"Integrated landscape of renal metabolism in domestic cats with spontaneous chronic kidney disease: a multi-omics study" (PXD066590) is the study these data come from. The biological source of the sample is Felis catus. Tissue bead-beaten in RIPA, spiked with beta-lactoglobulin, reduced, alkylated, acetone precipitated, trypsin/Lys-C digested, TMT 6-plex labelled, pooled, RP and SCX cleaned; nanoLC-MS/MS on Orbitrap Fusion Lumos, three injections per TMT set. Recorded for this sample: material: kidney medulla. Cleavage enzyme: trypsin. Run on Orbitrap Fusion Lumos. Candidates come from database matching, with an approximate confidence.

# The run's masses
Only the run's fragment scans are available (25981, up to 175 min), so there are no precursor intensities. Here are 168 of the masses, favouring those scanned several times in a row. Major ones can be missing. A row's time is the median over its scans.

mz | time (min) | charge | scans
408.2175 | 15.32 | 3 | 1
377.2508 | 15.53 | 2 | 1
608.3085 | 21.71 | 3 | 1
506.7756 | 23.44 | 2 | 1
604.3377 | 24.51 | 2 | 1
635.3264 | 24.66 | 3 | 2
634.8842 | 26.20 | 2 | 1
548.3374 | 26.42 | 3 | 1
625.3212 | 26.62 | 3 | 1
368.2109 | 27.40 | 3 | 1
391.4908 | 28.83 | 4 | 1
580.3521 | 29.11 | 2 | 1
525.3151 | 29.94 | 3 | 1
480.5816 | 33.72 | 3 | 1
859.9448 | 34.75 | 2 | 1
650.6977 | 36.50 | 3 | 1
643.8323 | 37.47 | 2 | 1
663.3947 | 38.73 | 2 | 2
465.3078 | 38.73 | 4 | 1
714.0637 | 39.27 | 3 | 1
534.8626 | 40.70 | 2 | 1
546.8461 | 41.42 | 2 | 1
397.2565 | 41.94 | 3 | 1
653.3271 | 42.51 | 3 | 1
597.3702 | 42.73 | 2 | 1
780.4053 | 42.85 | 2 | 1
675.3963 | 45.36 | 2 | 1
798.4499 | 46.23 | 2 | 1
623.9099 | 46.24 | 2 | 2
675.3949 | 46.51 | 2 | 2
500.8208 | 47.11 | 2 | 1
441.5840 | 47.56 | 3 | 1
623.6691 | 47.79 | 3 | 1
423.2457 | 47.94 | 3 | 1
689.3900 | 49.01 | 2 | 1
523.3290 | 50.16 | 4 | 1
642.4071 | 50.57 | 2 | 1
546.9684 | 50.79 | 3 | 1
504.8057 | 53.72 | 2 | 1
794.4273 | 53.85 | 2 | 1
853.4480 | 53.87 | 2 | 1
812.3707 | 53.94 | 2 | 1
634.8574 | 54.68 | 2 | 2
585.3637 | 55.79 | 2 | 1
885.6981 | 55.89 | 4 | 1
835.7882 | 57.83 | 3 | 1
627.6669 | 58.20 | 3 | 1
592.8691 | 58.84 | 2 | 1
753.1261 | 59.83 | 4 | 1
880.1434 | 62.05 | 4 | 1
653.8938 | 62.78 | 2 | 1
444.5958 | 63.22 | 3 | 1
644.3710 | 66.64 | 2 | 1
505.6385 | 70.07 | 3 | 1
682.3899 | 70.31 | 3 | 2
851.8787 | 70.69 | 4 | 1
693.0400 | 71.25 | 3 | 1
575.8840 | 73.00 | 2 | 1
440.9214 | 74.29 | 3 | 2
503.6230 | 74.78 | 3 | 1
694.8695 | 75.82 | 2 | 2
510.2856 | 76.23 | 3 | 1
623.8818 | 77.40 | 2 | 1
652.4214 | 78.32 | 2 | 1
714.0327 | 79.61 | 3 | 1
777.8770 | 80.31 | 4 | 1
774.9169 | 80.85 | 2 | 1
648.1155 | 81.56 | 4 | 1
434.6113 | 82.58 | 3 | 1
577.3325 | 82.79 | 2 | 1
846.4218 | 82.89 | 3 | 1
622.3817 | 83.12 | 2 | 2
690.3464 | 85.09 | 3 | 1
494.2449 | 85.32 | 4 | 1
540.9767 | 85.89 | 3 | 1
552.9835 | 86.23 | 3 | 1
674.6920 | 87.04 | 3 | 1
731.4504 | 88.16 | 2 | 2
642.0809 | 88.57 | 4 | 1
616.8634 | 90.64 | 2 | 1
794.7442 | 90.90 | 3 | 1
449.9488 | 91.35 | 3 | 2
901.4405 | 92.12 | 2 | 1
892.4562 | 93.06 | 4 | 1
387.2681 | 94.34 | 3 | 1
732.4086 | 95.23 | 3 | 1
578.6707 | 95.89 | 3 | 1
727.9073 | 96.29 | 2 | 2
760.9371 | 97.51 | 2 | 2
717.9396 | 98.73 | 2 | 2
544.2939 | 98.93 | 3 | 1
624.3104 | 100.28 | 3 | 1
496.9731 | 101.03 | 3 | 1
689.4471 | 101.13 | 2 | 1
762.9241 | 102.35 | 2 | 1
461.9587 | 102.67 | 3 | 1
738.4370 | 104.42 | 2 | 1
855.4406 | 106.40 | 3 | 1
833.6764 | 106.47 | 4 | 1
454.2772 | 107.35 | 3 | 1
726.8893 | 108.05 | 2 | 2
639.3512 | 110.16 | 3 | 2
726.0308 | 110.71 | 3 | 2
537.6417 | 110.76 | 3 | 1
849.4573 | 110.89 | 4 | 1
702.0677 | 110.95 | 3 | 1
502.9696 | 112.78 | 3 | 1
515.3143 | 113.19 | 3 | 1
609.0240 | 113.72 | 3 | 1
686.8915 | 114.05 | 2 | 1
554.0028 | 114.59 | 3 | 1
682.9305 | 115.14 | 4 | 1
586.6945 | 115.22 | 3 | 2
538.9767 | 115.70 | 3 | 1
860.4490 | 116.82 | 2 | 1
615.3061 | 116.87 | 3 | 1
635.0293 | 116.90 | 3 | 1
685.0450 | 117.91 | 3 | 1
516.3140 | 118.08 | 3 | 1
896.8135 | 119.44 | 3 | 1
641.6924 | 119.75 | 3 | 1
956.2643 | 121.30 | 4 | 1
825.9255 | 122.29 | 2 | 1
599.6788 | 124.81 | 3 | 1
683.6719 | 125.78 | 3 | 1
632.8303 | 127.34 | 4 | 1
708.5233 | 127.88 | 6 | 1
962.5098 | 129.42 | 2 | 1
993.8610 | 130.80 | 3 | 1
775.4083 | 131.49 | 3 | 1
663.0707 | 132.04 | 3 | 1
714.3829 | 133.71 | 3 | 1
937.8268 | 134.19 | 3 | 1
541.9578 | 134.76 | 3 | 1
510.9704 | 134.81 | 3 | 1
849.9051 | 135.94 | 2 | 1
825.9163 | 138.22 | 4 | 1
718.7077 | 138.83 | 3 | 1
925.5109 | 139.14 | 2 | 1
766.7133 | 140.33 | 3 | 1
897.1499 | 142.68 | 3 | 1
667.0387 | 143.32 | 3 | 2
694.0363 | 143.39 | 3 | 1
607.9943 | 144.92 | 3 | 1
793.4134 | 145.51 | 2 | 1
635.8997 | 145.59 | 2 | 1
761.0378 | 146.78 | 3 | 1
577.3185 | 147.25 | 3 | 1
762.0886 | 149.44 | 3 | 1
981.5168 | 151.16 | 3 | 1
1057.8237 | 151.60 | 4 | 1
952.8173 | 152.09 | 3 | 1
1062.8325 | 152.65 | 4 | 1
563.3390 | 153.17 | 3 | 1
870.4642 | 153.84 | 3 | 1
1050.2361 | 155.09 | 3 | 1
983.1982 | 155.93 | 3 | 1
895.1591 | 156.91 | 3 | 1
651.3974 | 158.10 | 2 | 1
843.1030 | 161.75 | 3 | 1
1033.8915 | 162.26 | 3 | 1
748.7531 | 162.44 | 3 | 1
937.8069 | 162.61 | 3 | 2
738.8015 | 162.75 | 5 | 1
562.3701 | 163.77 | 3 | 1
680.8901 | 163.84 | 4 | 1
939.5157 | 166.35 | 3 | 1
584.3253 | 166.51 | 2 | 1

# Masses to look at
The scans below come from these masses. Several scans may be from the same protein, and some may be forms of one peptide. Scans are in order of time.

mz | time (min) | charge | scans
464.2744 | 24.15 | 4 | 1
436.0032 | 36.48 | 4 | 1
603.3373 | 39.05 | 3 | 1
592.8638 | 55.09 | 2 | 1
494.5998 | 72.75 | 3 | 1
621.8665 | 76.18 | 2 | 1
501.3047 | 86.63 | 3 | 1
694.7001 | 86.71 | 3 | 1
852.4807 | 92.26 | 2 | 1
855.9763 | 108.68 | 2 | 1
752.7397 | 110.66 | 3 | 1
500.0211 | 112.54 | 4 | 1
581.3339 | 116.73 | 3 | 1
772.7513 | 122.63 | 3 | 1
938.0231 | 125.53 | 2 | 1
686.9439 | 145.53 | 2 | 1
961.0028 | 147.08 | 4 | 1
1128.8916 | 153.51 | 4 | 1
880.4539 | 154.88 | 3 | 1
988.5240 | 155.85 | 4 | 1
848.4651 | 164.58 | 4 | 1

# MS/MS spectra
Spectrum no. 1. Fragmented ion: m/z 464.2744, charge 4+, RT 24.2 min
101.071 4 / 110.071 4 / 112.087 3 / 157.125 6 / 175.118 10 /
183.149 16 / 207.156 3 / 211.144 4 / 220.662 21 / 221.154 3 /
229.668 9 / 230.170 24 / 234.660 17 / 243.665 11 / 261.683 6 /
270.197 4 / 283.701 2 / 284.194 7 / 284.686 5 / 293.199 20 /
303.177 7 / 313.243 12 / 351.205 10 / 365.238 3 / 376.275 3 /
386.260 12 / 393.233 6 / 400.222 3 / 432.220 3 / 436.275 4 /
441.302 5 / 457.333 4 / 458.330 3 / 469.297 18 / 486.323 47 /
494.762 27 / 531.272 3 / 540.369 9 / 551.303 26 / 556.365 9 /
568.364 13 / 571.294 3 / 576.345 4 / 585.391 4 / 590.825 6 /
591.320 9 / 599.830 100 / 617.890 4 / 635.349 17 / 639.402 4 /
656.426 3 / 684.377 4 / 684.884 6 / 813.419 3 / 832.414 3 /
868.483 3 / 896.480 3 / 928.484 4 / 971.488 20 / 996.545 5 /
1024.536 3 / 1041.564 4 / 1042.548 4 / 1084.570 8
Peak labels: y1 at 175.118 | y3 at 303.177 | y4 at 432.220 | y6²⁺ at 351.205 | y9²⁺ at 494.762 | y10²⁺ at 551.303 | y11²⁺ at 599.830 | y11³⁺ at 400.222 | y12²⁺ at 635.349 | y13²⁺ at 684.884 | b2 at 486.323 | b2²⁺ at 243.665 | b3 at 585.391 | b3²⁺ at 293.199 | b4 at 656.426 | y5-NH3 at 571.294 | y6-NH3 at 684.377 | y7-NH3 at 813.419 | y9-NH3 at 971.488 | y10-NH3 at 1084.570 | y11-H2O²⁺ at 590.825 | y11-NH3²⁺ at 591.320 | b2-NH3 at 469.297 | b2-H2O²⁺ at 234.660 | b3-NH3 at 568.364 | b3-H2O²⁺ at 284.194 | b3-NH3²⁺ at 284.686 | b4-NH3 at 639.402 | a1 at 101.071 | a2 at 458.330 | int. PL-CO at 183.149 | int. PL at 211.144 | int. K[TMT6plex]V at 457.333 | imm(R-NH3) at 112.087 | whole tag at 230.170
Proposed peptide: QK[TMT6plex]VAPLGTELREGAR, very high, 99%
Source protein: Apolipoprotein A-I (APOA1, A0ABI7YH13)

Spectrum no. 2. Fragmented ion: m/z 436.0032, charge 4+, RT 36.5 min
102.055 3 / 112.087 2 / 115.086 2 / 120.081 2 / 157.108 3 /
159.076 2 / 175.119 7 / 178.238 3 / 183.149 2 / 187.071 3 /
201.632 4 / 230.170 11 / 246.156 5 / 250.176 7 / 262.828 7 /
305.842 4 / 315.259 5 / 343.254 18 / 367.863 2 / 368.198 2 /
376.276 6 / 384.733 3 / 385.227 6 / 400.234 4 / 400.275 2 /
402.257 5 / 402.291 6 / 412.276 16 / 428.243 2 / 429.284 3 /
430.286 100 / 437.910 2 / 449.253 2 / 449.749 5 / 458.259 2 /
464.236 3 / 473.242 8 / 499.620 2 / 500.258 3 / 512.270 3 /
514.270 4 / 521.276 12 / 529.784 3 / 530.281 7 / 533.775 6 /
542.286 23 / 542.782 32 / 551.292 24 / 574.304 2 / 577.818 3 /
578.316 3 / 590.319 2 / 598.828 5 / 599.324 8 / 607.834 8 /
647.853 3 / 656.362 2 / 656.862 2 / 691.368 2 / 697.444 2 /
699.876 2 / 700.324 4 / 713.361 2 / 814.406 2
Peak labels: y1 at 175.119 | y2 at 246.156 | y3 at 402.257 | y3²⁺ at 201.632 | y6³⁺ at 262.828 | y7²⁺ at 458.259 | y7³⁺ at 305.842 | y9²⁺ at 551.292 | y9³⁺ at 367.863 | y10²⁺ at 607.834 | y11²⁺ at 656.362 | y11³⁺ at 437.910 | y12²⁺ at 699.876 | b1 at 343.254 | b2 at 430.286 | b5 at 697.444 | y1-H2O at 157.108 | y3-NH3 at 385.227 | y4-NH3 at 500.258 | y6-H2O²⁺ at 384.733 | y7-H2O²⁺ at 449.253 | y7-NH3²⁺ at 449.749 | y8-NH3²⁺ at 514.270 | y9-H2O²⁺ at 542.286 | y9-NH3²⁺ at 542.782 | y10-H2O²⁺ at 598.828 | y10-NH3²⁺ at 599.324 | y11-NH3²⁺ at 647.853 | y12-NH3²⁺ at 691.368 | b2-H2O at 412.276 | a1 at 315.259 | a2 at 402.291 | int. GE-CO at 159.076 | int. GE at 187.071 | imm(E) at 102.055 | imm(R-NH3) at 112.087 | whole tag at 230.170 | y9³⁺ M+1 at 368.198 | y11²⁺ M+1 at 656.862
Proposed peptide: [TMT6plex]-LSPLGEELRDRAR, very high, 99%
Source protein: Apolipoprotein A-I (APOA1, A0ABI7YH13)

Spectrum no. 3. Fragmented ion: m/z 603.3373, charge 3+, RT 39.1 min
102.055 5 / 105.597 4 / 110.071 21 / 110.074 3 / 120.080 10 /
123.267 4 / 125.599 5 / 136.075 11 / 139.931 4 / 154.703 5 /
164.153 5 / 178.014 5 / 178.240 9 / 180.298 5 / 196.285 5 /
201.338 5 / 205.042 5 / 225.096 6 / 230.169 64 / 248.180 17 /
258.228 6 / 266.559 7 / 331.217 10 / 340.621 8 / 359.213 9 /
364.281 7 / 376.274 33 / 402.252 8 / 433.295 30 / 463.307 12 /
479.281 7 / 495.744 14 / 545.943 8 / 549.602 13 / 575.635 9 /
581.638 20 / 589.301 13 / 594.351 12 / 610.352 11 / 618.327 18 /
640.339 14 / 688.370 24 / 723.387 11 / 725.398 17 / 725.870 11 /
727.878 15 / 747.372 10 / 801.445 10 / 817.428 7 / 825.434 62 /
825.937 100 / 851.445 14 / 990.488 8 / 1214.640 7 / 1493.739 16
Peak labels: y1 at 376.274 | y2 at 463.307 | y3 at 594.351 | y4 at 723.387 | y5 at 851.445 | y8²⁺ at 610.352 | y10²⁺ at 725.398 | b1 at 359.213 | b3 at 589.301 | b4 at 688.370 | b5 at 801.445 | b6²⁺ at 479.281 | a1 at 331.217 | imm(E) at 102.055 | whole tag at 230.169
Proposed peptide: [TMT6plex]-ETEVLRQEMSK[TMT6plex], very high, 99%
Source protein: Apolipoprotein A-I (APOA1, A0ABI7YH13)

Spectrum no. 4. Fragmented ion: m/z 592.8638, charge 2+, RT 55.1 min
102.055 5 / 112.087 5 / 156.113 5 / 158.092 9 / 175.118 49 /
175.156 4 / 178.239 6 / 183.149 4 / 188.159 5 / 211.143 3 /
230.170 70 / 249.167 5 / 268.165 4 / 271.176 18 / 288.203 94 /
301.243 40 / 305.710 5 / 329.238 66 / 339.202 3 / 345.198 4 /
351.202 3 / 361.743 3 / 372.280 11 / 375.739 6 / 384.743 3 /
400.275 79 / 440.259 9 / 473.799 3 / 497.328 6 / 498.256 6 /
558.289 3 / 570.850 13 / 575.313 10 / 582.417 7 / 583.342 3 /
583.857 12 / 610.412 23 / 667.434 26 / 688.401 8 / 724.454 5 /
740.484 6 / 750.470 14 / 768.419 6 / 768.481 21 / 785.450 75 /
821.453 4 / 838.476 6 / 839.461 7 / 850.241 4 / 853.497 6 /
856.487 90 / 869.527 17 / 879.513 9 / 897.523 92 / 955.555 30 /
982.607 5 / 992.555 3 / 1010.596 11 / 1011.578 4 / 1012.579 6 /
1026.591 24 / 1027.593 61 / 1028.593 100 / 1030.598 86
Peak labels: y1 at 175.118 | y2 at 288.203 | y5 at 575.313 | y6 at 688.401 | y7 at 785.450 | y8 at 856.487 | b1 at 329.238 | b2 at 400.275 | b3 at 497.328 | b4 at 610.412 | b5 at 667.434 | b6 at 768.481 | b7 at 897.523 | y1-NH3 at 158.092 | y2-NH3 at 271.176 | y5-NH3 at 558.289 | y7-NH3 at 768.419 | y8-H2O at 838.476 | y8-NH3 at 839.461 | b6-H2O at 750.470 | b7-H2O at 879.513 | a1 at 301.243 | a2 at 372.280 | a4 at 582.417 | a6 at 740.484 | a7 at 869.527 | p-H2O²⁺ at 583.857 | int. PL-CO at 183.149 | int. PL at 211.143 | int. PLG at 268.165 | int. APLG at 339.202 | int. PLGTE at 498.256 | imm(E) at 102.055 | imm(R-NH3) at 112.087 | whole tag at 230.170
Proposed peptide: [TMT6plex]-VAPLGTELR, very high, 99%
Source protein: Apolipoprotein A-I (APOA1, A0ABI7YH13)

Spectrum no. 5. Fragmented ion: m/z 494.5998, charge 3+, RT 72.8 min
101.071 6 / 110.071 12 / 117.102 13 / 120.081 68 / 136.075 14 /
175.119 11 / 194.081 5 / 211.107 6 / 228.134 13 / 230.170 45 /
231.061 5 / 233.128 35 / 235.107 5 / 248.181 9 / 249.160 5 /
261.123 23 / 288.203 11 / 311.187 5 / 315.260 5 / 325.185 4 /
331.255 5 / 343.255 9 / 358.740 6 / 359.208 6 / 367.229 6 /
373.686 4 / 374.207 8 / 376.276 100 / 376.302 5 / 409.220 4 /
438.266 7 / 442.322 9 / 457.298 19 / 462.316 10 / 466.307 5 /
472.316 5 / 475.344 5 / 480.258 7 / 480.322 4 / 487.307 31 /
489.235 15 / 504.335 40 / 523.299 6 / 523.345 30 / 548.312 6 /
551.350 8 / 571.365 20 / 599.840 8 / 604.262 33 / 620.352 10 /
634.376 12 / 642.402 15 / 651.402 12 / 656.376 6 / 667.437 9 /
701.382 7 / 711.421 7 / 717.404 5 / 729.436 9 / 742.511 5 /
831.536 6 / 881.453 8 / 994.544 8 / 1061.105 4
Peak labels: y1 at 376.276 | y2 at 504.335 | y3 at 651.402 | y5 at 881.453 | y6 at 994.544 | b2 at 228.134 | b3 at 325.185 | y2-NH3 at 487.307 | y3-NH3 at 634.376 | b2-NH3 at 211.107 | int. PYL at 374.207 | int. PYLD at 489.235 | int. PYLDD at 604.262 | imm(Q) at 101.071 | imm(F) at 120.081 | imm(Y) at 136.075 | whole tag at 230.170
Proposed peptide: VQPYLDDFQK[TMT6plex], very high, 99%
Source protein: Apolipoprotein A-I (APOA1, A0ABI7YH13)

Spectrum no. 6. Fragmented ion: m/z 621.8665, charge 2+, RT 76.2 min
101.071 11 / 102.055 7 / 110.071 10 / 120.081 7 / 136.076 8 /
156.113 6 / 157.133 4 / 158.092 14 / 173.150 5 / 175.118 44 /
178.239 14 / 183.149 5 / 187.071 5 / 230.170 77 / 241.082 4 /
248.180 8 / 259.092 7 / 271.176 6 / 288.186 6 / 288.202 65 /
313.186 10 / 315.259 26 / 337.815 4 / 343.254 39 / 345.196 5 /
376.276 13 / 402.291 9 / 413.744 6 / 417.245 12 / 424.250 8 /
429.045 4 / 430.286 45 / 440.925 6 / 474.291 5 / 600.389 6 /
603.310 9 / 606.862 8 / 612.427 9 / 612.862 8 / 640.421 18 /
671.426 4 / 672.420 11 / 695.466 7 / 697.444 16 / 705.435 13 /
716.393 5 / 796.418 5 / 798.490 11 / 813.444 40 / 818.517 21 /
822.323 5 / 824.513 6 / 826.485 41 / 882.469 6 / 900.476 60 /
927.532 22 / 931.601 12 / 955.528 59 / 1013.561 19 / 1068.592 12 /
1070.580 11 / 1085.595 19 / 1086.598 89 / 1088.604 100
Relative to scan 2, this peptide measures about 498.27 Da lighter. Recurring here: scan 2's b1, b2, b5 and y1.
Peak labels: y1 at 175.118 | y2 at 288.202 | y3 at 417.245 | y5 at 603.310 | y6 at 716.393 | y7 at 813.444 | y8 at 900.476 | b1 at 343.254 | b2 at 430.286 | b4 at 640.421 | b5 at 697.444 | b6 at 826.485 | b7 at 955.528 | y1-NH3 at 158.092 | y2-NH3 at 271.176 | y7-NH3 at 796.418 | y8-H2O at 882.469 | a1 at 315.259 | a2 at 402.291 | a4 at 612.427 | a6 at 798.490 | a7 at 927.532 | p-H2O²⁺ at 612.862 | int. GE at 187.071 | int. EE-H2O at 241.082 | int. EE at 259.092 | imm(E) at 102.055 | whole tag at 230.170
Proposed peptide: [TMT6plex]-LSPLGEELR, very high, 99%
Source protein: Apolipoprotein A-I (APOA1, A0ABI7YH13)

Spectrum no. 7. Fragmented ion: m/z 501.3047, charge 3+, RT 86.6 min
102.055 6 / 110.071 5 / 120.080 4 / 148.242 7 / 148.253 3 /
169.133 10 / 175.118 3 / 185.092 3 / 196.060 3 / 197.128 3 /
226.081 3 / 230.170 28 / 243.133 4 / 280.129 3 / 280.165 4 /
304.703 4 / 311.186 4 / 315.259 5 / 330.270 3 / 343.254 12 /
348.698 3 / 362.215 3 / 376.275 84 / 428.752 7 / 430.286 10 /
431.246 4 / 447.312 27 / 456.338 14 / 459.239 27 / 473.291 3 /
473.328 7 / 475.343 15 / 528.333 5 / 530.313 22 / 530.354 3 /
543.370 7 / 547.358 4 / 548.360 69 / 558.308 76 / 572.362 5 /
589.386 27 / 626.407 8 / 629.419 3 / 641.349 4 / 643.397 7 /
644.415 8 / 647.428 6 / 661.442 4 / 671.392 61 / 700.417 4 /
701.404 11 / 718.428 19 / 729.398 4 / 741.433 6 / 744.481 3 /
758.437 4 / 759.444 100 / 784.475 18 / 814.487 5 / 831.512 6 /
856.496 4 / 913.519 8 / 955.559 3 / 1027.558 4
Peak labels: y1 at 376.275 | y2 at 475.343 | y3 at 589.386 | y4 at 718.428 | y5 at 831.512 | b2 at 459.239 | b3 at 558.308 | b4 at 671.392 | b5 at 784.475 | b6 at 913.519 | b7 at 1027.558 | y3-NH3 at 572.362 | y4-H2O at 700.417 | y4-NH3 at 701.404 | y5-NH3 at 814.487 | a2 at 431.246 | a3 at 530.313 | a4 at 643.397 | int. LE at 243.133 | imm(E) at 102.055 | whole tag at 230.170
Proposed peptide: [TMT6plex]-DNVLLENVK[TMT6plex], very high, 99%
Source protein: ATP-dependent (S)-NAD(P)H-hydrate dehydratase (CARKD, A0ABI7WHA6)
Probably mixed in: [TMT6plex]-LLSTDPVTAK[TMT6plex] (3+), giving y2 at 447.312 | b2 at 456.338 | b3 at 543.370 | y3 at 548.360 | b4 at 644.415 | y4 at 647.428 | y5 at 744.481 | b5 at 759.444 | b6 at 856.496 | b7 at 955.559

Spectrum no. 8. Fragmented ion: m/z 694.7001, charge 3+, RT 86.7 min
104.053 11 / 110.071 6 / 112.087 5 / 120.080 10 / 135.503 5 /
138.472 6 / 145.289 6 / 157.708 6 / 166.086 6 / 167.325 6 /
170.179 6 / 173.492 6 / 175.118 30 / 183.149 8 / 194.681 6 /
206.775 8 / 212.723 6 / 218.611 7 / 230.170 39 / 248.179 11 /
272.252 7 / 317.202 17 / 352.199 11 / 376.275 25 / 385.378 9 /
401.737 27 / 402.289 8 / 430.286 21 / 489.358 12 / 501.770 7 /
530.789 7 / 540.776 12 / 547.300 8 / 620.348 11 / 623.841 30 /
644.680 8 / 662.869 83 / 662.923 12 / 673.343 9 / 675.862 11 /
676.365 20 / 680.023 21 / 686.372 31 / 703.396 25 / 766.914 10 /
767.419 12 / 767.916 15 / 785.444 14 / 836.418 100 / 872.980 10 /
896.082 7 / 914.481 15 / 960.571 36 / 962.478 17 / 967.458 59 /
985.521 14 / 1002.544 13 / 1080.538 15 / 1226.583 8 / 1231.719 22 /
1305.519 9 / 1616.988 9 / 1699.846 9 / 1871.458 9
Peak labels: y1 at 175.118 | y6 at 703.396 | y6²⁺ at 352.199 | y7²⁺ at 401.737 | y9 at 1002.544 | y9²⁺ at 501.770 | y11²⁺ at 623.841 | b1 at 317.202 | b4 at 620.348 | b6 at 836.418 | b7 at 967.458 | b8 at 1080.538 | y6-NH3 at 686.372 | y7-NH3 at 785.444 | y8-NH3 at 914.481 | y9-NH3 at 985.521 | imm(M) at 104.053 | imm(R-NH3) at 112.087 | imm(F) at 120.080 | whole tag at 230.170
Proposed peptide: [TMT6plex]-STTTTDMIAEVGPAFRR, very high, 99%
Source protein: ATP-dependent (S)-NAD(P)H-hydrate dehydratase (CARKD, A0ABI7WHA6)

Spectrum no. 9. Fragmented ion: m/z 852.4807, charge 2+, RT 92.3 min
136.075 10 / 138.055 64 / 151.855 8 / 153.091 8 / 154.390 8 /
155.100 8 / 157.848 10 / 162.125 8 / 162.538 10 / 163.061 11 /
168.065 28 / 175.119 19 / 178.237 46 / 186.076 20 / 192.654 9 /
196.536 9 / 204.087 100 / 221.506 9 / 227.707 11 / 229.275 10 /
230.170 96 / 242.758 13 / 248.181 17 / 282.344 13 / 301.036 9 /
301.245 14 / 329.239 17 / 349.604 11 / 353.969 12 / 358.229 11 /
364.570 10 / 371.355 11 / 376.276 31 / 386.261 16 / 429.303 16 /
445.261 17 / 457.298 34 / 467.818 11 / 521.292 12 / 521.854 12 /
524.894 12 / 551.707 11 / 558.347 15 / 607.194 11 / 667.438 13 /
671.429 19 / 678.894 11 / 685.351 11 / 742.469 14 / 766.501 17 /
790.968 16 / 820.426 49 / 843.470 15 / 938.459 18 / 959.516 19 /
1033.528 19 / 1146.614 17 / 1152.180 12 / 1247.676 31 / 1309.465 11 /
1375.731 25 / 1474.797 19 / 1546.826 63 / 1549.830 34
Peak labels: y1 at 376.276 | y5 at 938.459 | y8 at 1247.676 | y10 at 1375.731 | b1 at 329.239 | b2 at 386.261 | b3 at 457.298 | b5 at 667.438 | b6 at 766.501 | a1 at 301.245 | a3 at 429.303 | whole tag at 230.170
Proposed peptide: [TMT6plex]-VGAPLVC[Carbamidomethyl]C[Carbamidomethyl]EIK[TMT6plex], low, 60%
Source protein: long-chain-fatty-acid--CoA ligase (ACSL3, A0ABI7ZNN1), if the peptide is right

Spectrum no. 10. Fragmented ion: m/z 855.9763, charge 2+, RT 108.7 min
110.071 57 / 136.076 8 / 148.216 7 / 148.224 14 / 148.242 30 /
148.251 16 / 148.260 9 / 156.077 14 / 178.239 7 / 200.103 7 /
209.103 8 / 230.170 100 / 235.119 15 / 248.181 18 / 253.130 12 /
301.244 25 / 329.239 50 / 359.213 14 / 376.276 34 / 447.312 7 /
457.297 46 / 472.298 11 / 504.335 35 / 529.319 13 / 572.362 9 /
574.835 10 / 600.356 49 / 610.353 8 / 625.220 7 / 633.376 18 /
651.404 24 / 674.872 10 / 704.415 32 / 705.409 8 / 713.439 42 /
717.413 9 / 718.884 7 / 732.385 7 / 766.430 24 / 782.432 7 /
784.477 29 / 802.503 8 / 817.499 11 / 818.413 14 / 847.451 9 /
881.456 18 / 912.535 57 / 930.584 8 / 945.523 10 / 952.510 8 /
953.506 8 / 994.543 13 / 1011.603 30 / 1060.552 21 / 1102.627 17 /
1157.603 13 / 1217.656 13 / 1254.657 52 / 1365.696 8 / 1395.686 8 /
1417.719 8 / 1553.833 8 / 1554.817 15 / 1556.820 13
Against scan 5, this peptide measures about 229.16 Da heavier. The peaks in common include that scan's y1, y2, y3, y5 and y6. Moved by the same mass: scan 5's b2 to 457.297.
Peak labels: y1 at 376.276 | y2 at 504.335 | y3 at 651.404 | y4 at 766.430 | y5 at 881.456 | y6 at 994.543 | y7 at 1157.603 | y8 at 1254.657 | b1 at 329.239 | b2 at 457.297 | b4 at 717.413 | b6 at 945.523 | b7 at 1060.552 | y9-NH3 at 1365.696 | a1 at 301.244 | imm(Y) at 136.076 | whole tag at 230.170
Proposed peptide: [TMT6plex]-VQPYLDDFQK[TMT6plex], very high, 99%
Source protein: Apolipoprotein A-I (APOA1, A0ABI7YH13)

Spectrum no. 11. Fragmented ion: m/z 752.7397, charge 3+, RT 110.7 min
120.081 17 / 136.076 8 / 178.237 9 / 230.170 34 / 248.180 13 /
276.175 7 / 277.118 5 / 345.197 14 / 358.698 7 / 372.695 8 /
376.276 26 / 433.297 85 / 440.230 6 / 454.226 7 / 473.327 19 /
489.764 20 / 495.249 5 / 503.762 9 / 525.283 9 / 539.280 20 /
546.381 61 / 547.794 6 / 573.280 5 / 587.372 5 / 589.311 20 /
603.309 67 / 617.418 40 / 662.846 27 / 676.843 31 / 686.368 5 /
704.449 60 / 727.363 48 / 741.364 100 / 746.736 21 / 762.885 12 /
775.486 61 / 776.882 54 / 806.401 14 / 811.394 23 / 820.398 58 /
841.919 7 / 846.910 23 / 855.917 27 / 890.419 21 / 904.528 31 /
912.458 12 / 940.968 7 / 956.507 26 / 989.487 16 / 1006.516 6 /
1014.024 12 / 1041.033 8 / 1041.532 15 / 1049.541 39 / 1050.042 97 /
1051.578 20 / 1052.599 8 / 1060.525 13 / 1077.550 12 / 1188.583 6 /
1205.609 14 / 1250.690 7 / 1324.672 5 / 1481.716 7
Peak labels: y1 at 376.276 | y2 at 433.297 | y3 at 546.381 | y4 at 617.418 | y5 at 704.449 | y6 at 775.486 | y7 at 904.528 | y10 at 1250.690 | y16²⁺ at 956.507 | b1 at 345.197 | b5²⁺ at 372.695 | b6²⁺ at 454.226 | b7 at 1006.516 | b7²⁺ at 503.762 | b8 at 1077.550 | b8²⁺ at 539.280 | b9 at 1205.609 | b9²⁺ at 603.309 | b10²⁺ at 676.843 | b11 at 1481.716 | b11²⁺ at 741.364 | b12²⁺ at 776.882 | b13²⁺ at 820.398 | b14²⁺ at 855.917 | b15²⁺ at 912.458 | b16²⁺ at 940.968 | b5-NH3 at 727.363 | b6-NH3 at 890.419 | b7-NH3 at 989.487 | b7-NH3²⁺ at 495.249 | b8-NH3 at 1060.525 | b9-NH3 at 1188.583 | b13-H2O²⁺ at 811.394 | b14-H2O²⁺ at 846.910 | p-H2O³⁺ at 746.736 | int. FE at 277.118 | imm(F) at 120.081 | imm(Y) at 136.076 | whole tag at 230.170
Proposed peptide: [TMT6plex]-DGGREYVAQFEASALGK[TMT6plex], very high, 99%
Source protein: Apolipoprotein A-I (APOA1, A0ABI7YH13)

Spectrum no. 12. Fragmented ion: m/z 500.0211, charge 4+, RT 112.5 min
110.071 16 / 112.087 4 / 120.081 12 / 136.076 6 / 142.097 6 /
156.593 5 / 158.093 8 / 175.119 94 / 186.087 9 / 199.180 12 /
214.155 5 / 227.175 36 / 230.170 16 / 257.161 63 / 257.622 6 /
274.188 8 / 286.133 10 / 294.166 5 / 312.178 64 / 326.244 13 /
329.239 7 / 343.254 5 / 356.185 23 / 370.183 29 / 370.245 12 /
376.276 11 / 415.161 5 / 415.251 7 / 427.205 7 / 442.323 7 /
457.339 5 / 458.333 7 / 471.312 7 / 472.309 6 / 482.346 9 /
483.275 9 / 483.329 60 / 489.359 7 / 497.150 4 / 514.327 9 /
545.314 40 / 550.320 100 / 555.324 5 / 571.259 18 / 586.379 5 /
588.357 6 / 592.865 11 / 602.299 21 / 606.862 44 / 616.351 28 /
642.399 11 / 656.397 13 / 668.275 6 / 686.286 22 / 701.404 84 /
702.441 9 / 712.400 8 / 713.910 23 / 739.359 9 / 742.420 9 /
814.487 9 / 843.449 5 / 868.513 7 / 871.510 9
Peak labels: y1 at 175.119 | y2 at 312.178 | y2²⁺ at 156.593 | y3 at 427.205 | y4²⁺ at 257.622 | y5 at 571.259 | y5²⁺ at 286.133 | y6 at 686.286 | b1 at 343.254 | b3 at 545.314 | b4 at 616.351 | b8²⁺ at 550.320 | b9²⁺ at 606.862 | b10²⁺ at 656.397 | b11²⁺ at 713.910 | b12²⁺ at 742.420 | b14²⁺ at 843.449 | y1-NH3 at 158.093 | y2-H2O at 294.166 | y6-H2O at 668.275 | a4 at 588.357 | imm(H) at 110.071 | imm(R-NH3) at 112.087 | whole tag at 230.170
Proposed peptide: [TMT6plex]-LSDAVLRDLVDGSDHR, very high, 99%
Source protein: ATP-dependent (S)-NAD(P)H-hydrate dehydratase (CARKD, A0ABI7WHA6)

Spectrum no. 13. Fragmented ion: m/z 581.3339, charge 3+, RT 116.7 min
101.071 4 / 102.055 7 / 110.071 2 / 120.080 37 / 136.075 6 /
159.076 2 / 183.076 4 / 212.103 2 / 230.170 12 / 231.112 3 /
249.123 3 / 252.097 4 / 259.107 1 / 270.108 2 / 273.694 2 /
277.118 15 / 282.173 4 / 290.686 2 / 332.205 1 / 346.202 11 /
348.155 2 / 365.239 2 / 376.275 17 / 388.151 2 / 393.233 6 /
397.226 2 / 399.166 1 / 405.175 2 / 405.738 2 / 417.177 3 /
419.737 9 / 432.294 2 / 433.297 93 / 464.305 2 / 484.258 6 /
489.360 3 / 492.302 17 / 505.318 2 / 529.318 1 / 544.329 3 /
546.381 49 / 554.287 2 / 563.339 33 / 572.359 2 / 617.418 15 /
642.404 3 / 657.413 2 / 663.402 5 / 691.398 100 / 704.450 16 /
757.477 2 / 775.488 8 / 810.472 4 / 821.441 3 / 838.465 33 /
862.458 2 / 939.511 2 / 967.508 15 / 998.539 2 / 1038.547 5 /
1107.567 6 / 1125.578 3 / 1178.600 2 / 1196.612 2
Against scan 11, the neutral mass is about 514.22 Da lighter. Recurring here: scan 11's y1, y2, y3, y4, y5 and y6. Shifted by that mass: scan 11's b7 to 492.302 (b2 here), b8 to 563.339 (b3 here), b9 to 691.398 (b4 here), b11 to 967.508 (b6 here).
Peak labels: y1 at 376.275 | y2 at 433.297 | y3 at 546.381 | y3²⁺ at 273.694 | y4 at 617.418 | y5 at 704.450 | y6 at 775.488 | b1 at 393.233 | b2 at 492.302 | b3 at 563.339 | b4 at 691.398 | b5 at 838.465 | b6 at 967.508 | b7 at 1038.547 | b8 at 1125.578 | b9 at 1196.612 | y6-H2O at 757.477 | b5-NH3 at 821.441 | b8-H2O at 1107.567 | b9-H2O at 1178.600 | a1 at 365.239 | a2 at 464.305 | a4 at 663.402 | a5 at 810.472 | a6 at 939.511 | int. AS at 159.076 | int. FE-CO at 249.123 | int. FE-H2O at 259.107 | int. FE at 277.118 | int. FEA at 348.155 | int. QFE at 405.175 | imm(Q) at 101.071 | imm(E) at 102.055 | imm(F) at 120.080 | imm(Y) at 136.075 | whole tag at 230.170
Proposed peptide: [TMT6plex]-YVAQFEASALGK[TMT6plex], very high, 99%
Source protein: Apolipoprotein A-I (APOA1, A0ABI7YH13)

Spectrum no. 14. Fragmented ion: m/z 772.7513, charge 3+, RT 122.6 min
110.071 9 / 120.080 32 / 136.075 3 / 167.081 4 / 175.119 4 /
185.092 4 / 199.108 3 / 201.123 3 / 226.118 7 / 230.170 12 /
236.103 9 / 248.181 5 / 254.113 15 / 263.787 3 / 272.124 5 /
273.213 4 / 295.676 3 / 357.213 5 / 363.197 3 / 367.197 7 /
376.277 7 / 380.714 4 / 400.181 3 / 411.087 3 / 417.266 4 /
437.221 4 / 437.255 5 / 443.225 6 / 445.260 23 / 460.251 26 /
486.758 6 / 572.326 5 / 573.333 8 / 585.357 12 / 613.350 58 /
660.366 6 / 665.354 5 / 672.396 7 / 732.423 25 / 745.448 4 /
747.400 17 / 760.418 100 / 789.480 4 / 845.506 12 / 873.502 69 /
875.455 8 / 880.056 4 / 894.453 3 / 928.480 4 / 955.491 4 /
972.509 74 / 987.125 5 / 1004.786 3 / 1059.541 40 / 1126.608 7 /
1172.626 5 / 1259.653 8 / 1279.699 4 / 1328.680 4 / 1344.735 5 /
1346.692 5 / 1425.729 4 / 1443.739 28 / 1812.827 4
Peak labels: y1 at 175.119 | y3 at 363.197 | y4 at 460.251 | y5 at 573.333 | y6 at 660.366 | y7 at 747.400 | y8 at 875.455 | y9 at 972.509 | y9²⁺ at 486.758 | y10 at 1059.541 | y11 at 1172.626 | y12 at 1259.653 | y13 at 1346.692 | y14 at 1443.739 | b3 at 445.260 | b5 at 613.350 | b6 at 760.418 | b7 at 873.502 | b12 at 1344.735 | y4-NH3 at 443.225 | y9-NH3 at 955.491 | y13-H2O at 1328.680 | y14-H2O at 1425.729 | b10-H2O at 1126.608 | a3 at 417.266 | a5 at 585.357 | a6 at 732.423 | a7 at 845.506 | int. PS-H2O at 167.081 | int. PS at 185.092 | int. TP at 199.108 | int. SL at 201.123 | int. PQ at 226.118 | int. PSS-H2O at 254.113 | int. PSS at 272.124 | int. SPQS at 400.181 | imm(F) at 120.080 | whole tag at 230.170
Proposed peptide: [TMT6plex]-GGTPAFLPSSLSPQSSLPTSR, very high, 99%
Source protein: PDZ and LIM domain protein 2 (A0ABI8A1V2)

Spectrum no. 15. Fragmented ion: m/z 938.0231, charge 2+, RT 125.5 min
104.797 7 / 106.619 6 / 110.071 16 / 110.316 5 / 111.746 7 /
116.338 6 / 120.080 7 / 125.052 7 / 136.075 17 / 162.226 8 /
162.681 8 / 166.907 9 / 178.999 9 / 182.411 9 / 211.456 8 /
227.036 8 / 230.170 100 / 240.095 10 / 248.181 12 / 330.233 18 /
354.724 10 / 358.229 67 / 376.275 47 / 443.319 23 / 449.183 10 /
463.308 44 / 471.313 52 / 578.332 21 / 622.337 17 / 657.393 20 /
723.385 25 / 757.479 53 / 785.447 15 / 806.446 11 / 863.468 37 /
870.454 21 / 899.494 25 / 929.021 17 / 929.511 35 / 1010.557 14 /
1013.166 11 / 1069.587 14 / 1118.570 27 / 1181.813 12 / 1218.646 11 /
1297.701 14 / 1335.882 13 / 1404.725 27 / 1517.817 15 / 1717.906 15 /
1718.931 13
Peak labels: y1 at 376.275 | y2 at 463.308 | y3 at 578.332 | y5 at 806.446 | y6 at 863.468 | y9 at 1218.646 | y10 at 1404.725 | y11 at 1517.817 | b1 at 358.229 | b2 at 471.313 | b3 at 657.393 | b4 at 785.447 | b5 at 899.494 | b9 at 1297.701 | a1 at 330.233 | a2 at 443.319 | p-H2O²⁺ at 929.021 | p-NH3²⁺ at 929.511 | whole tag at 230.170
Proposed peptide: [TMT6plex]-QIWQNLGLDDSK[TMT6plex], very high, 99%
Source protein: Alanine--tRNA ligase (AARS1, A0ABI7WAV0)

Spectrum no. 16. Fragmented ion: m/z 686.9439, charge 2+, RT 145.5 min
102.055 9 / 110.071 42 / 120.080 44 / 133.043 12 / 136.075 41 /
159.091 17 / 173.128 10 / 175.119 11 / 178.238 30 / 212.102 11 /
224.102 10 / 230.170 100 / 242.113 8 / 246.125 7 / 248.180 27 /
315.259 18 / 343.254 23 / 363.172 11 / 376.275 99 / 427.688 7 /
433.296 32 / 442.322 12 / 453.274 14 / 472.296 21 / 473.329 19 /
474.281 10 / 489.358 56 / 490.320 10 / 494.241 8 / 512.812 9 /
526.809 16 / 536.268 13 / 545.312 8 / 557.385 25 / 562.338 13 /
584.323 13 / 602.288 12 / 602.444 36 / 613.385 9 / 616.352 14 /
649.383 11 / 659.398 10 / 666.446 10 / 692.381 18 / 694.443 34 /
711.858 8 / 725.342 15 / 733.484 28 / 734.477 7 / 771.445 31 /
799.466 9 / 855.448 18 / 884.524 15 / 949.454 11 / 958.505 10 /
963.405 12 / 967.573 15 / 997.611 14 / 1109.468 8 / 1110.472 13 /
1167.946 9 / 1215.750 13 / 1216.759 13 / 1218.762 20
Peak labels: y1 at 376.275 | y2 at 489.358 | y3 at 602.444 | b1 at 343.254 | b2 at 472.296 | b5 at 771.445 | b6 at 884.524 | b7 at 997.611 | a1 at 315.259 | a3 at 557.385 | imm(E) at 102.055 | whole tag at 230.170
Proposed peptide: [TMT6plex]-LELADLLK[TMT6plex], very high, 98%
Source protein: UBC core domain-containing protein (A0ABI7ZAB4)

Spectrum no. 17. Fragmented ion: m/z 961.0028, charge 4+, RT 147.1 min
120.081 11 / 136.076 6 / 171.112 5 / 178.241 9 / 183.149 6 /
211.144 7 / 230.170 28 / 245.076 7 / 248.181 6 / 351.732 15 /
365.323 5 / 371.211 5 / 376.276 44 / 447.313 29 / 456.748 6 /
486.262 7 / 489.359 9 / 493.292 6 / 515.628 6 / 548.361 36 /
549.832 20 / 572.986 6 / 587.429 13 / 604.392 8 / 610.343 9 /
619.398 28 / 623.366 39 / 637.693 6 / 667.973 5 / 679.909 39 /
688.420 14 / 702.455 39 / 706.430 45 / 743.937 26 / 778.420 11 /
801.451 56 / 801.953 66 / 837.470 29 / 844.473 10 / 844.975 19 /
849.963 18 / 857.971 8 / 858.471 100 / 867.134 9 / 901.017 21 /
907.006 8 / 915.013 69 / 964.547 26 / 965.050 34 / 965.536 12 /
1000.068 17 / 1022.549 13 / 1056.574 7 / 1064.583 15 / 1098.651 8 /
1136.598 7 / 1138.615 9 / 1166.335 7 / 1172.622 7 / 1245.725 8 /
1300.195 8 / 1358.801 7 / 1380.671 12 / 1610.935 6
Peak labels: y1 at 376.276 | y2 at 447.313 | y3 at 548.361 | y4 at 619.398 | y5 at 706.430 | y6 at 837.470 | y7 at 965.536 | y8 at 1022.549 | y9 at 1136.598 | y11 at 1380.671 | b1 at 587.429 | b2 at 702.455 | b2²⁺ at 351.732 | b5²⁺ at 493.292 | b6 at 1098.651 | b6²⁺ at 549.832 | b7 at 1245.725 | b7²⁺ at 623.366 | b8 at 1358.801 | b8²⁺ at 679.909 | b9²⁺ at 743.937 | b10²⁺ at 801.451 | b11²⁺ at 858.471 | b12²⁺ at 915.013 | b13²⁺ at 964.547 | b14²⁺ at 1000.068 | b15²⁺ at 1064.583 | y5-H2O at 688.420 | b11-NH3²⁺ at 849.963 | int. GL at 171.112 | int. DE at 245.076 | imm(F) at 120.081 | whole tag at 230.170 | b10²⁺ M+1 at 801.953 | b13²⁺ M+1 at 965.050
Proposed peptide: [TMT6plex]-K[TMT6plex]DPEGLFLQDNIVAEFSVDENGQMSATAK[TMT6plex], very high, 99%
Source protein: Retinol binding protein 4 (RBP4, M5AXY1)

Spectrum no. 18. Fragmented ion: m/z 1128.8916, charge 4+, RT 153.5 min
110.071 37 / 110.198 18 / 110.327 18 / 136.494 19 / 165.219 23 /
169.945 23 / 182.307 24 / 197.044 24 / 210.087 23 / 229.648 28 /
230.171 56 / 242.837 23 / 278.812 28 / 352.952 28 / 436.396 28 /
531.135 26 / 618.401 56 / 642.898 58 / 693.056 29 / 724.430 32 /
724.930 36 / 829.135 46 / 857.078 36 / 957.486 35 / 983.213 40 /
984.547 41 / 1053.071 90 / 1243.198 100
Peak labels: y3 at 618.401 | b8²⁺ at 642.898 | b9²⁺ at 724.430 | b15²⁺ at 984.547 | b16²⁺ at 1053.071 | b20²⁺ at 1243.198 | b20³⁺ at 829.135 | imm(H) at 110.071 | whole tag at 230.171 | b9²⁺ M+1 at 724.930
Proposed peptide: [TMT6plex]-AK[TMT6plex]LTISPDYAYGATGHPGIIPPNATLVFDVELLK[TMT6plex]LE as its M+1 isotope, low, 60%
Source protein: peptidylprolyl isomerase (A0ABI8AG21), if the peptide is right

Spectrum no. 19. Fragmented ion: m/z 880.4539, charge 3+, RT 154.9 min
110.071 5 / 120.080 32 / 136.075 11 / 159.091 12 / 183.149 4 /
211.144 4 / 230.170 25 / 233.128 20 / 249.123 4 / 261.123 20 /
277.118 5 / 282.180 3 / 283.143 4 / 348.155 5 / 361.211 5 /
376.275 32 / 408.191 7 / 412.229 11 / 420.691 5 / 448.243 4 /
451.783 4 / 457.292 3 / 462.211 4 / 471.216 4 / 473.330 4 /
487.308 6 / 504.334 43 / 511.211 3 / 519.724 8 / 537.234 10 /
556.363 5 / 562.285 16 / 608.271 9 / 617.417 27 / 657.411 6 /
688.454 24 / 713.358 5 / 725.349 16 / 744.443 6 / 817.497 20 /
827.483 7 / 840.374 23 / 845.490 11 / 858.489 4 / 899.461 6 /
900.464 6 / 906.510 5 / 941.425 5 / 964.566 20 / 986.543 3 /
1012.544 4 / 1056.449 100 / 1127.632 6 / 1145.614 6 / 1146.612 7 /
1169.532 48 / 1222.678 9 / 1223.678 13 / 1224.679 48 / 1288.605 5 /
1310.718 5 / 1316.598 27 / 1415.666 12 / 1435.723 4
Peak labels: y1 at 376.275 | y2 at 504.334 | y3 at 617.417 | y4 at 688.454 | y5 at 817.497 | y6 at 964.566 | y7 at 1127.632 | y8 at 1224.679 | b1 at 361.211 | b2 at 448.243 | b3 at 562.285 | b4 at 725.349 | b5 at 840.374 | b6 at 941.425 | b7 at 1056.449 | b8 at 1169.532 | b9 at 1316.598 | b10 at 1415.666 | y2-NH3 at 487.308 | a9 at 1288.605 | int. PY-CO at 233.128 | int. FE-CO at 249.123 | int. PY at 261.123 | int. FE at 277.118 | int. FEA at 348.155 | int. PYF at 408.191 | int. PYFE at 537.234 | int. PYFEA at 608.271 | imm(F) at 120.080 | imm(Y) at 136.075 | whole tag at 230.170
Proposed peptide: [TMT6plex]-MSNYDTDLFVPYFEAIQK[TMT6plex], very high, 99%
Source protein: Alanine--tRNA ligase (AARS1, A0ABI7WAV0)

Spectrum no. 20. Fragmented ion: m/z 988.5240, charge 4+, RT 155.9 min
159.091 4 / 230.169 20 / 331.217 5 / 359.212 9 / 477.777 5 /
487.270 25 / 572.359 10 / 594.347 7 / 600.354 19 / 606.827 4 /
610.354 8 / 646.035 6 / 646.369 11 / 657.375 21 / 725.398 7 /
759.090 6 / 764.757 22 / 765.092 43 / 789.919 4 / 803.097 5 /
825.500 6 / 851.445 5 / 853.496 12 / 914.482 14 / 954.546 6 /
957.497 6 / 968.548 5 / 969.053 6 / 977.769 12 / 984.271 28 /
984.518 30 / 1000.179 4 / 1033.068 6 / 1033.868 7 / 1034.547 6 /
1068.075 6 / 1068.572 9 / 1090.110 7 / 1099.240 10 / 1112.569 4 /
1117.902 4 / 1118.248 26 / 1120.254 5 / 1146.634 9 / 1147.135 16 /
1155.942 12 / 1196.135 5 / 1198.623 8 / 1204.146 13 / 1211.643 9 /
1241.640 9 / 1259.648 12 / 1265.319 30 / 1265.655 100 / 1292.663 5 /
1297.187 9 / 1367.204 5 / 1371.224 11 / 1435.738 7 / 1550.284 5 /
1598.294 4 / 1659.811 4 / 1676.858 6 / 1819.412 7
Relative to scan 3, this peptide measures about 2143.08 Da heavier. Shared peaks include that scan's b1, y3, y5, y8²⁺ and y10²⁺.
Peak labels: y3 at 594.347 | y5 at 851.445 | y8²⁺ at 610.354 | y10²⁺ at 725.398 | y11²⁺ at 789.919 | y12²⁺ at 968.548 | y12³⁺ at 646.035 | y13²⁺ at 1033.068 | y15²⁺ at 1146.634 | y15³⁺ at 764.757 | y16²⁺ at 1204.146 | y16³⁺ at 803.097 | y17²⁺ at 1297.187 | y24³⁺ at 1117.902 | b1 at 359.212 | b2 at 487.270 | b3 at 600.354 | b4 at 657.375 | b6 at 853.496 | b7 at 954.546 | b9 at 1211.643 | b12 at 1659.811 | a1 at 331.217 | a3 at 572.359 | a6 at 825.500 | p-NH3⁴⁺ at 984.271 | imm(W) at 159.091 | whole tag at 230.169 | y12³⁺ M+1 at 646.369 | y15³⁺ M+1 at 765.092 | y12²⁺ M+1 at 969.053 | p-NH3⁴⁺ M+1 at 984.518 | y15²⁺ M+1 at 1147.135
Proposed peptide: [TMT6plex]-EQIGPVTQEFWDNLEK[TMT6plex]ETEVLRQEMSK[TMT6plex], very high, 99%
Source protein: Apolipoprotein A-I (APOA1, A0ABI7YH13)

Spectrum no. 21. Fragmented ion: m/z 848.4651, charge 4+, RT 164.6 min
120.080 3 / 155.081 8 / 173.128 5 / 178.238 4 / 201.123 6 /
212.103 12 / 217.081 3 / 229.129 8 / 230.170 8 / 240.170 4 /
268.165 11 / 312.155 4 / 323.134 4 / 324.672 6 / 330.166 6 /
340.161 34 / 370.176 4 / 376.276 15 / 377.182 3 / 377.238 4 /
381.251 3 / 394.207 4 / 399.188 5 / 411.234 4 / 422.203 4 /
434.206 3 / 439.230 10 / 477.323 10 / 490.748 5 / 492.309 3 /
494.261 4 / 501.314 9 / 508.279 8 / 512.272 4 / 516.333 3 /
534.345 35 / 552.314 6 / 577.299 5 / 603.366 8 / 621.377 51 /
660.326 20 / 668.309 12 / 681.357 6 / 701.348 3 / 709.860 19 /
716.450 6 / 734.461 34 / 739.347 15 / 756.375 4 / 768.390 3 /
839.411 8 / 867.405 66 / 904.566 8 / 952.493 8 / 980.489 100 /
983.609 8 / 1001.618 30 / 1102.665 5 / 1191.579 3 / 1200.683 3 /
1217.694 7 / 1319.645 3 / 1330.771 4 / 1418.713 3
Peak labels: y1 at 376.276 | y2 at 477.323 | y3 at 534.345 | y4 at 621.377 | y5 at 734.461 | y7 at 904.566 | y8 at 1001.618 | y8²⁺ at 501.314 | y9 at 1102.665 | y10 at 1217.694 | y11 at 1330.771 | b1 at 377.238 | b2 at 508.279 | b3 at 668.309 | b4 at 739.347 | b5 at 867.405 | b6 at 980.489 | b8 at 1191.579 | b9 at 1319.645 | b10 at 1418.713 | y3-H2O at 516.333 | y4-H2O at 603.366 | y5-H2O at 716.450 | y8-H2O at 983.609 | y8-H2O²⁺ at 492.309 | a5 at 839.411 | a6 at 952.493 | int. PG at 155.081 | int. SI-CO at 173.128 | int. SI at 201.123 | int. PN at 212.103 | int. ES at 217.081 | int. PGI at 268.165 | int. LES-H2O at 312.155 | int. LES at 330.166 | int. PNQ at 340.161 | int. PGIL at 381.251 | int. PNQV at 439.230 | int. PNQVL at 552.314 | int. PNQVLE at 681.357 | imm(F) at 120.080 | whole tag at 230.170
Proposed peptide: [TMT6plex]-FMC[Carbamidomethyl]AQLPNQVLESISIIDTPGILSGTK[TMT6plex], very high, 99%
Source protein: EH domain containing 2 (EHD2, A0ABI8ACV1)

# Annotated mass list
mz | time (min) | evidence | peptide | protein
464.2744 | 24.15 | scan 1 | QK[TMT6plex]VAPLGTELREGAR | APOA1
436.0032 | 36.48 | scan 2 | [TMT6plex]-LSPLGEELRDRAR | APOA1
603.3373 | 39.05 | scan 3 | [TMT6plex]-ETEVLRQEMSK[TMT6plex] | APOA1
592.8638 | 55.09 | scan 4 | [TMT6plex]-VAPLGTELR | APOA1
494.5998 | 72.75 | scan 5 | VQPYLDDFQK[TMT6plex] | APOA1
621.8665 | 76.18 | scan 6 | [TMT6plex]-LSPLGEELR | APOA1
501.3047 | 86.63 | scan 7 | [TMT6plex]-DNVLLENVK[TMT6plex] | CARKD
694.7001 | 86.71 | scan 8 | [TMT6plex]-STTTTDMIAEVGPAFRR | CARKD
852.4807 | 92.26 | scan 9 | [TMT6plex]-VGAPLVC[Carbamidomethyl]C[Carbamidomethyl]EIK[TMT6plex] (uncertain) | ACSL3, if the peptide is right
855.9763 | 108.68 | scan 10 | [TMT6plex]-VQPYLDDFQK[TMT6plex] | APOA1
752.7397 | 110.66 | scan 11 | [TMT6plex]-DGGREYVAQFEASALGK[TMT6plex] | APOA1
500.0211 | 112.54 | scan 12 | [TMT6plex]-LSDAVLRDLVDGSDHR | CARKD
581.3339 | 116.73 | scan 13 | [TMT6plex]-YVAQFEASALGK[TMT6plex] | APOA1
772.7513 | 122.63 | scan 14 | [TMT6plex]-GGTPAFLPSSLSPQSSLPTSR | PDZ and LIM domain protein 2 (A0ABI8A1V2)
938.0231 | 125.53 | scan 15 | [TMT6plex]-QIWQNLGLDDSK[TMT6plex] | AARS1
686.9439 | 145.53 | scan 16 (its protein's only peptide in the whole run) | [TMT6plex]-LELADLLK[TMT6plex] | UBC core domain-containing protein (A0ABI7ZAB4) (rests on one peptide)
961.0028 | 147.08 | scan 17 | [TMT6plex]-K[TMT6plex]DPEGLFLQDNIVAEFSVDENGQMSATAK[TMT6plex] | RBP4
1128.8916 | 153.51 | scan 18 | [TMT6plex]-AK[TMT6plex]LTISPDYAYGATGHPGIIPPNATLVFDVELLK[TMT6plex]LE as its M+1 isotope (uncertain) | peptidylprolyl isomerase (A0ABI8AG21), if the peptide is right
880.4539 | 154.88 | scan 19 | [TMT6plex]-MSNYDTDLFVPYFEAIQK[TMT6plex] | AARS1
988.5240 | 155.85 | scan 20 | [TMT6plex]-EQIGPVTQEFWDNLEK[TMT6plex]ETEVLRQEMSK[TMT6plex] | APOA1
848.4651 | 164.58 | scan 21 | [TMT6plex]-FMC[Carbamidomethyl]AQLPNQVLESISIIDTPGILSGTK[TMT6plex] | EHD2

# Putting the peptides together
- Scans 1, 2, 3, 4, 5, 6, 10, 11, 13 and 20: 9 peptides of Apolipoprotein A-I (APOA1, A0ABI7YH13). These scans cover residues 97-113, 135-161, 170-179, 190-204 and 214-226 of its 316 residues.
- Scans 7, 8 and 12: 3 peptides of ATP-dependent (S)-NAD(P)H-hydrate dehydratase (CARKD, A0ABI7WHA6). These scans cover residues 128-136, 184-199 and 298-314 of its 318 residues.
- Scans 15 and 19: 2 peptides of Alanine--tRNA ligase (AARS1, A0ABI7WAV0). These scans cover residues 154-165 and 255-272 of its 977 residues.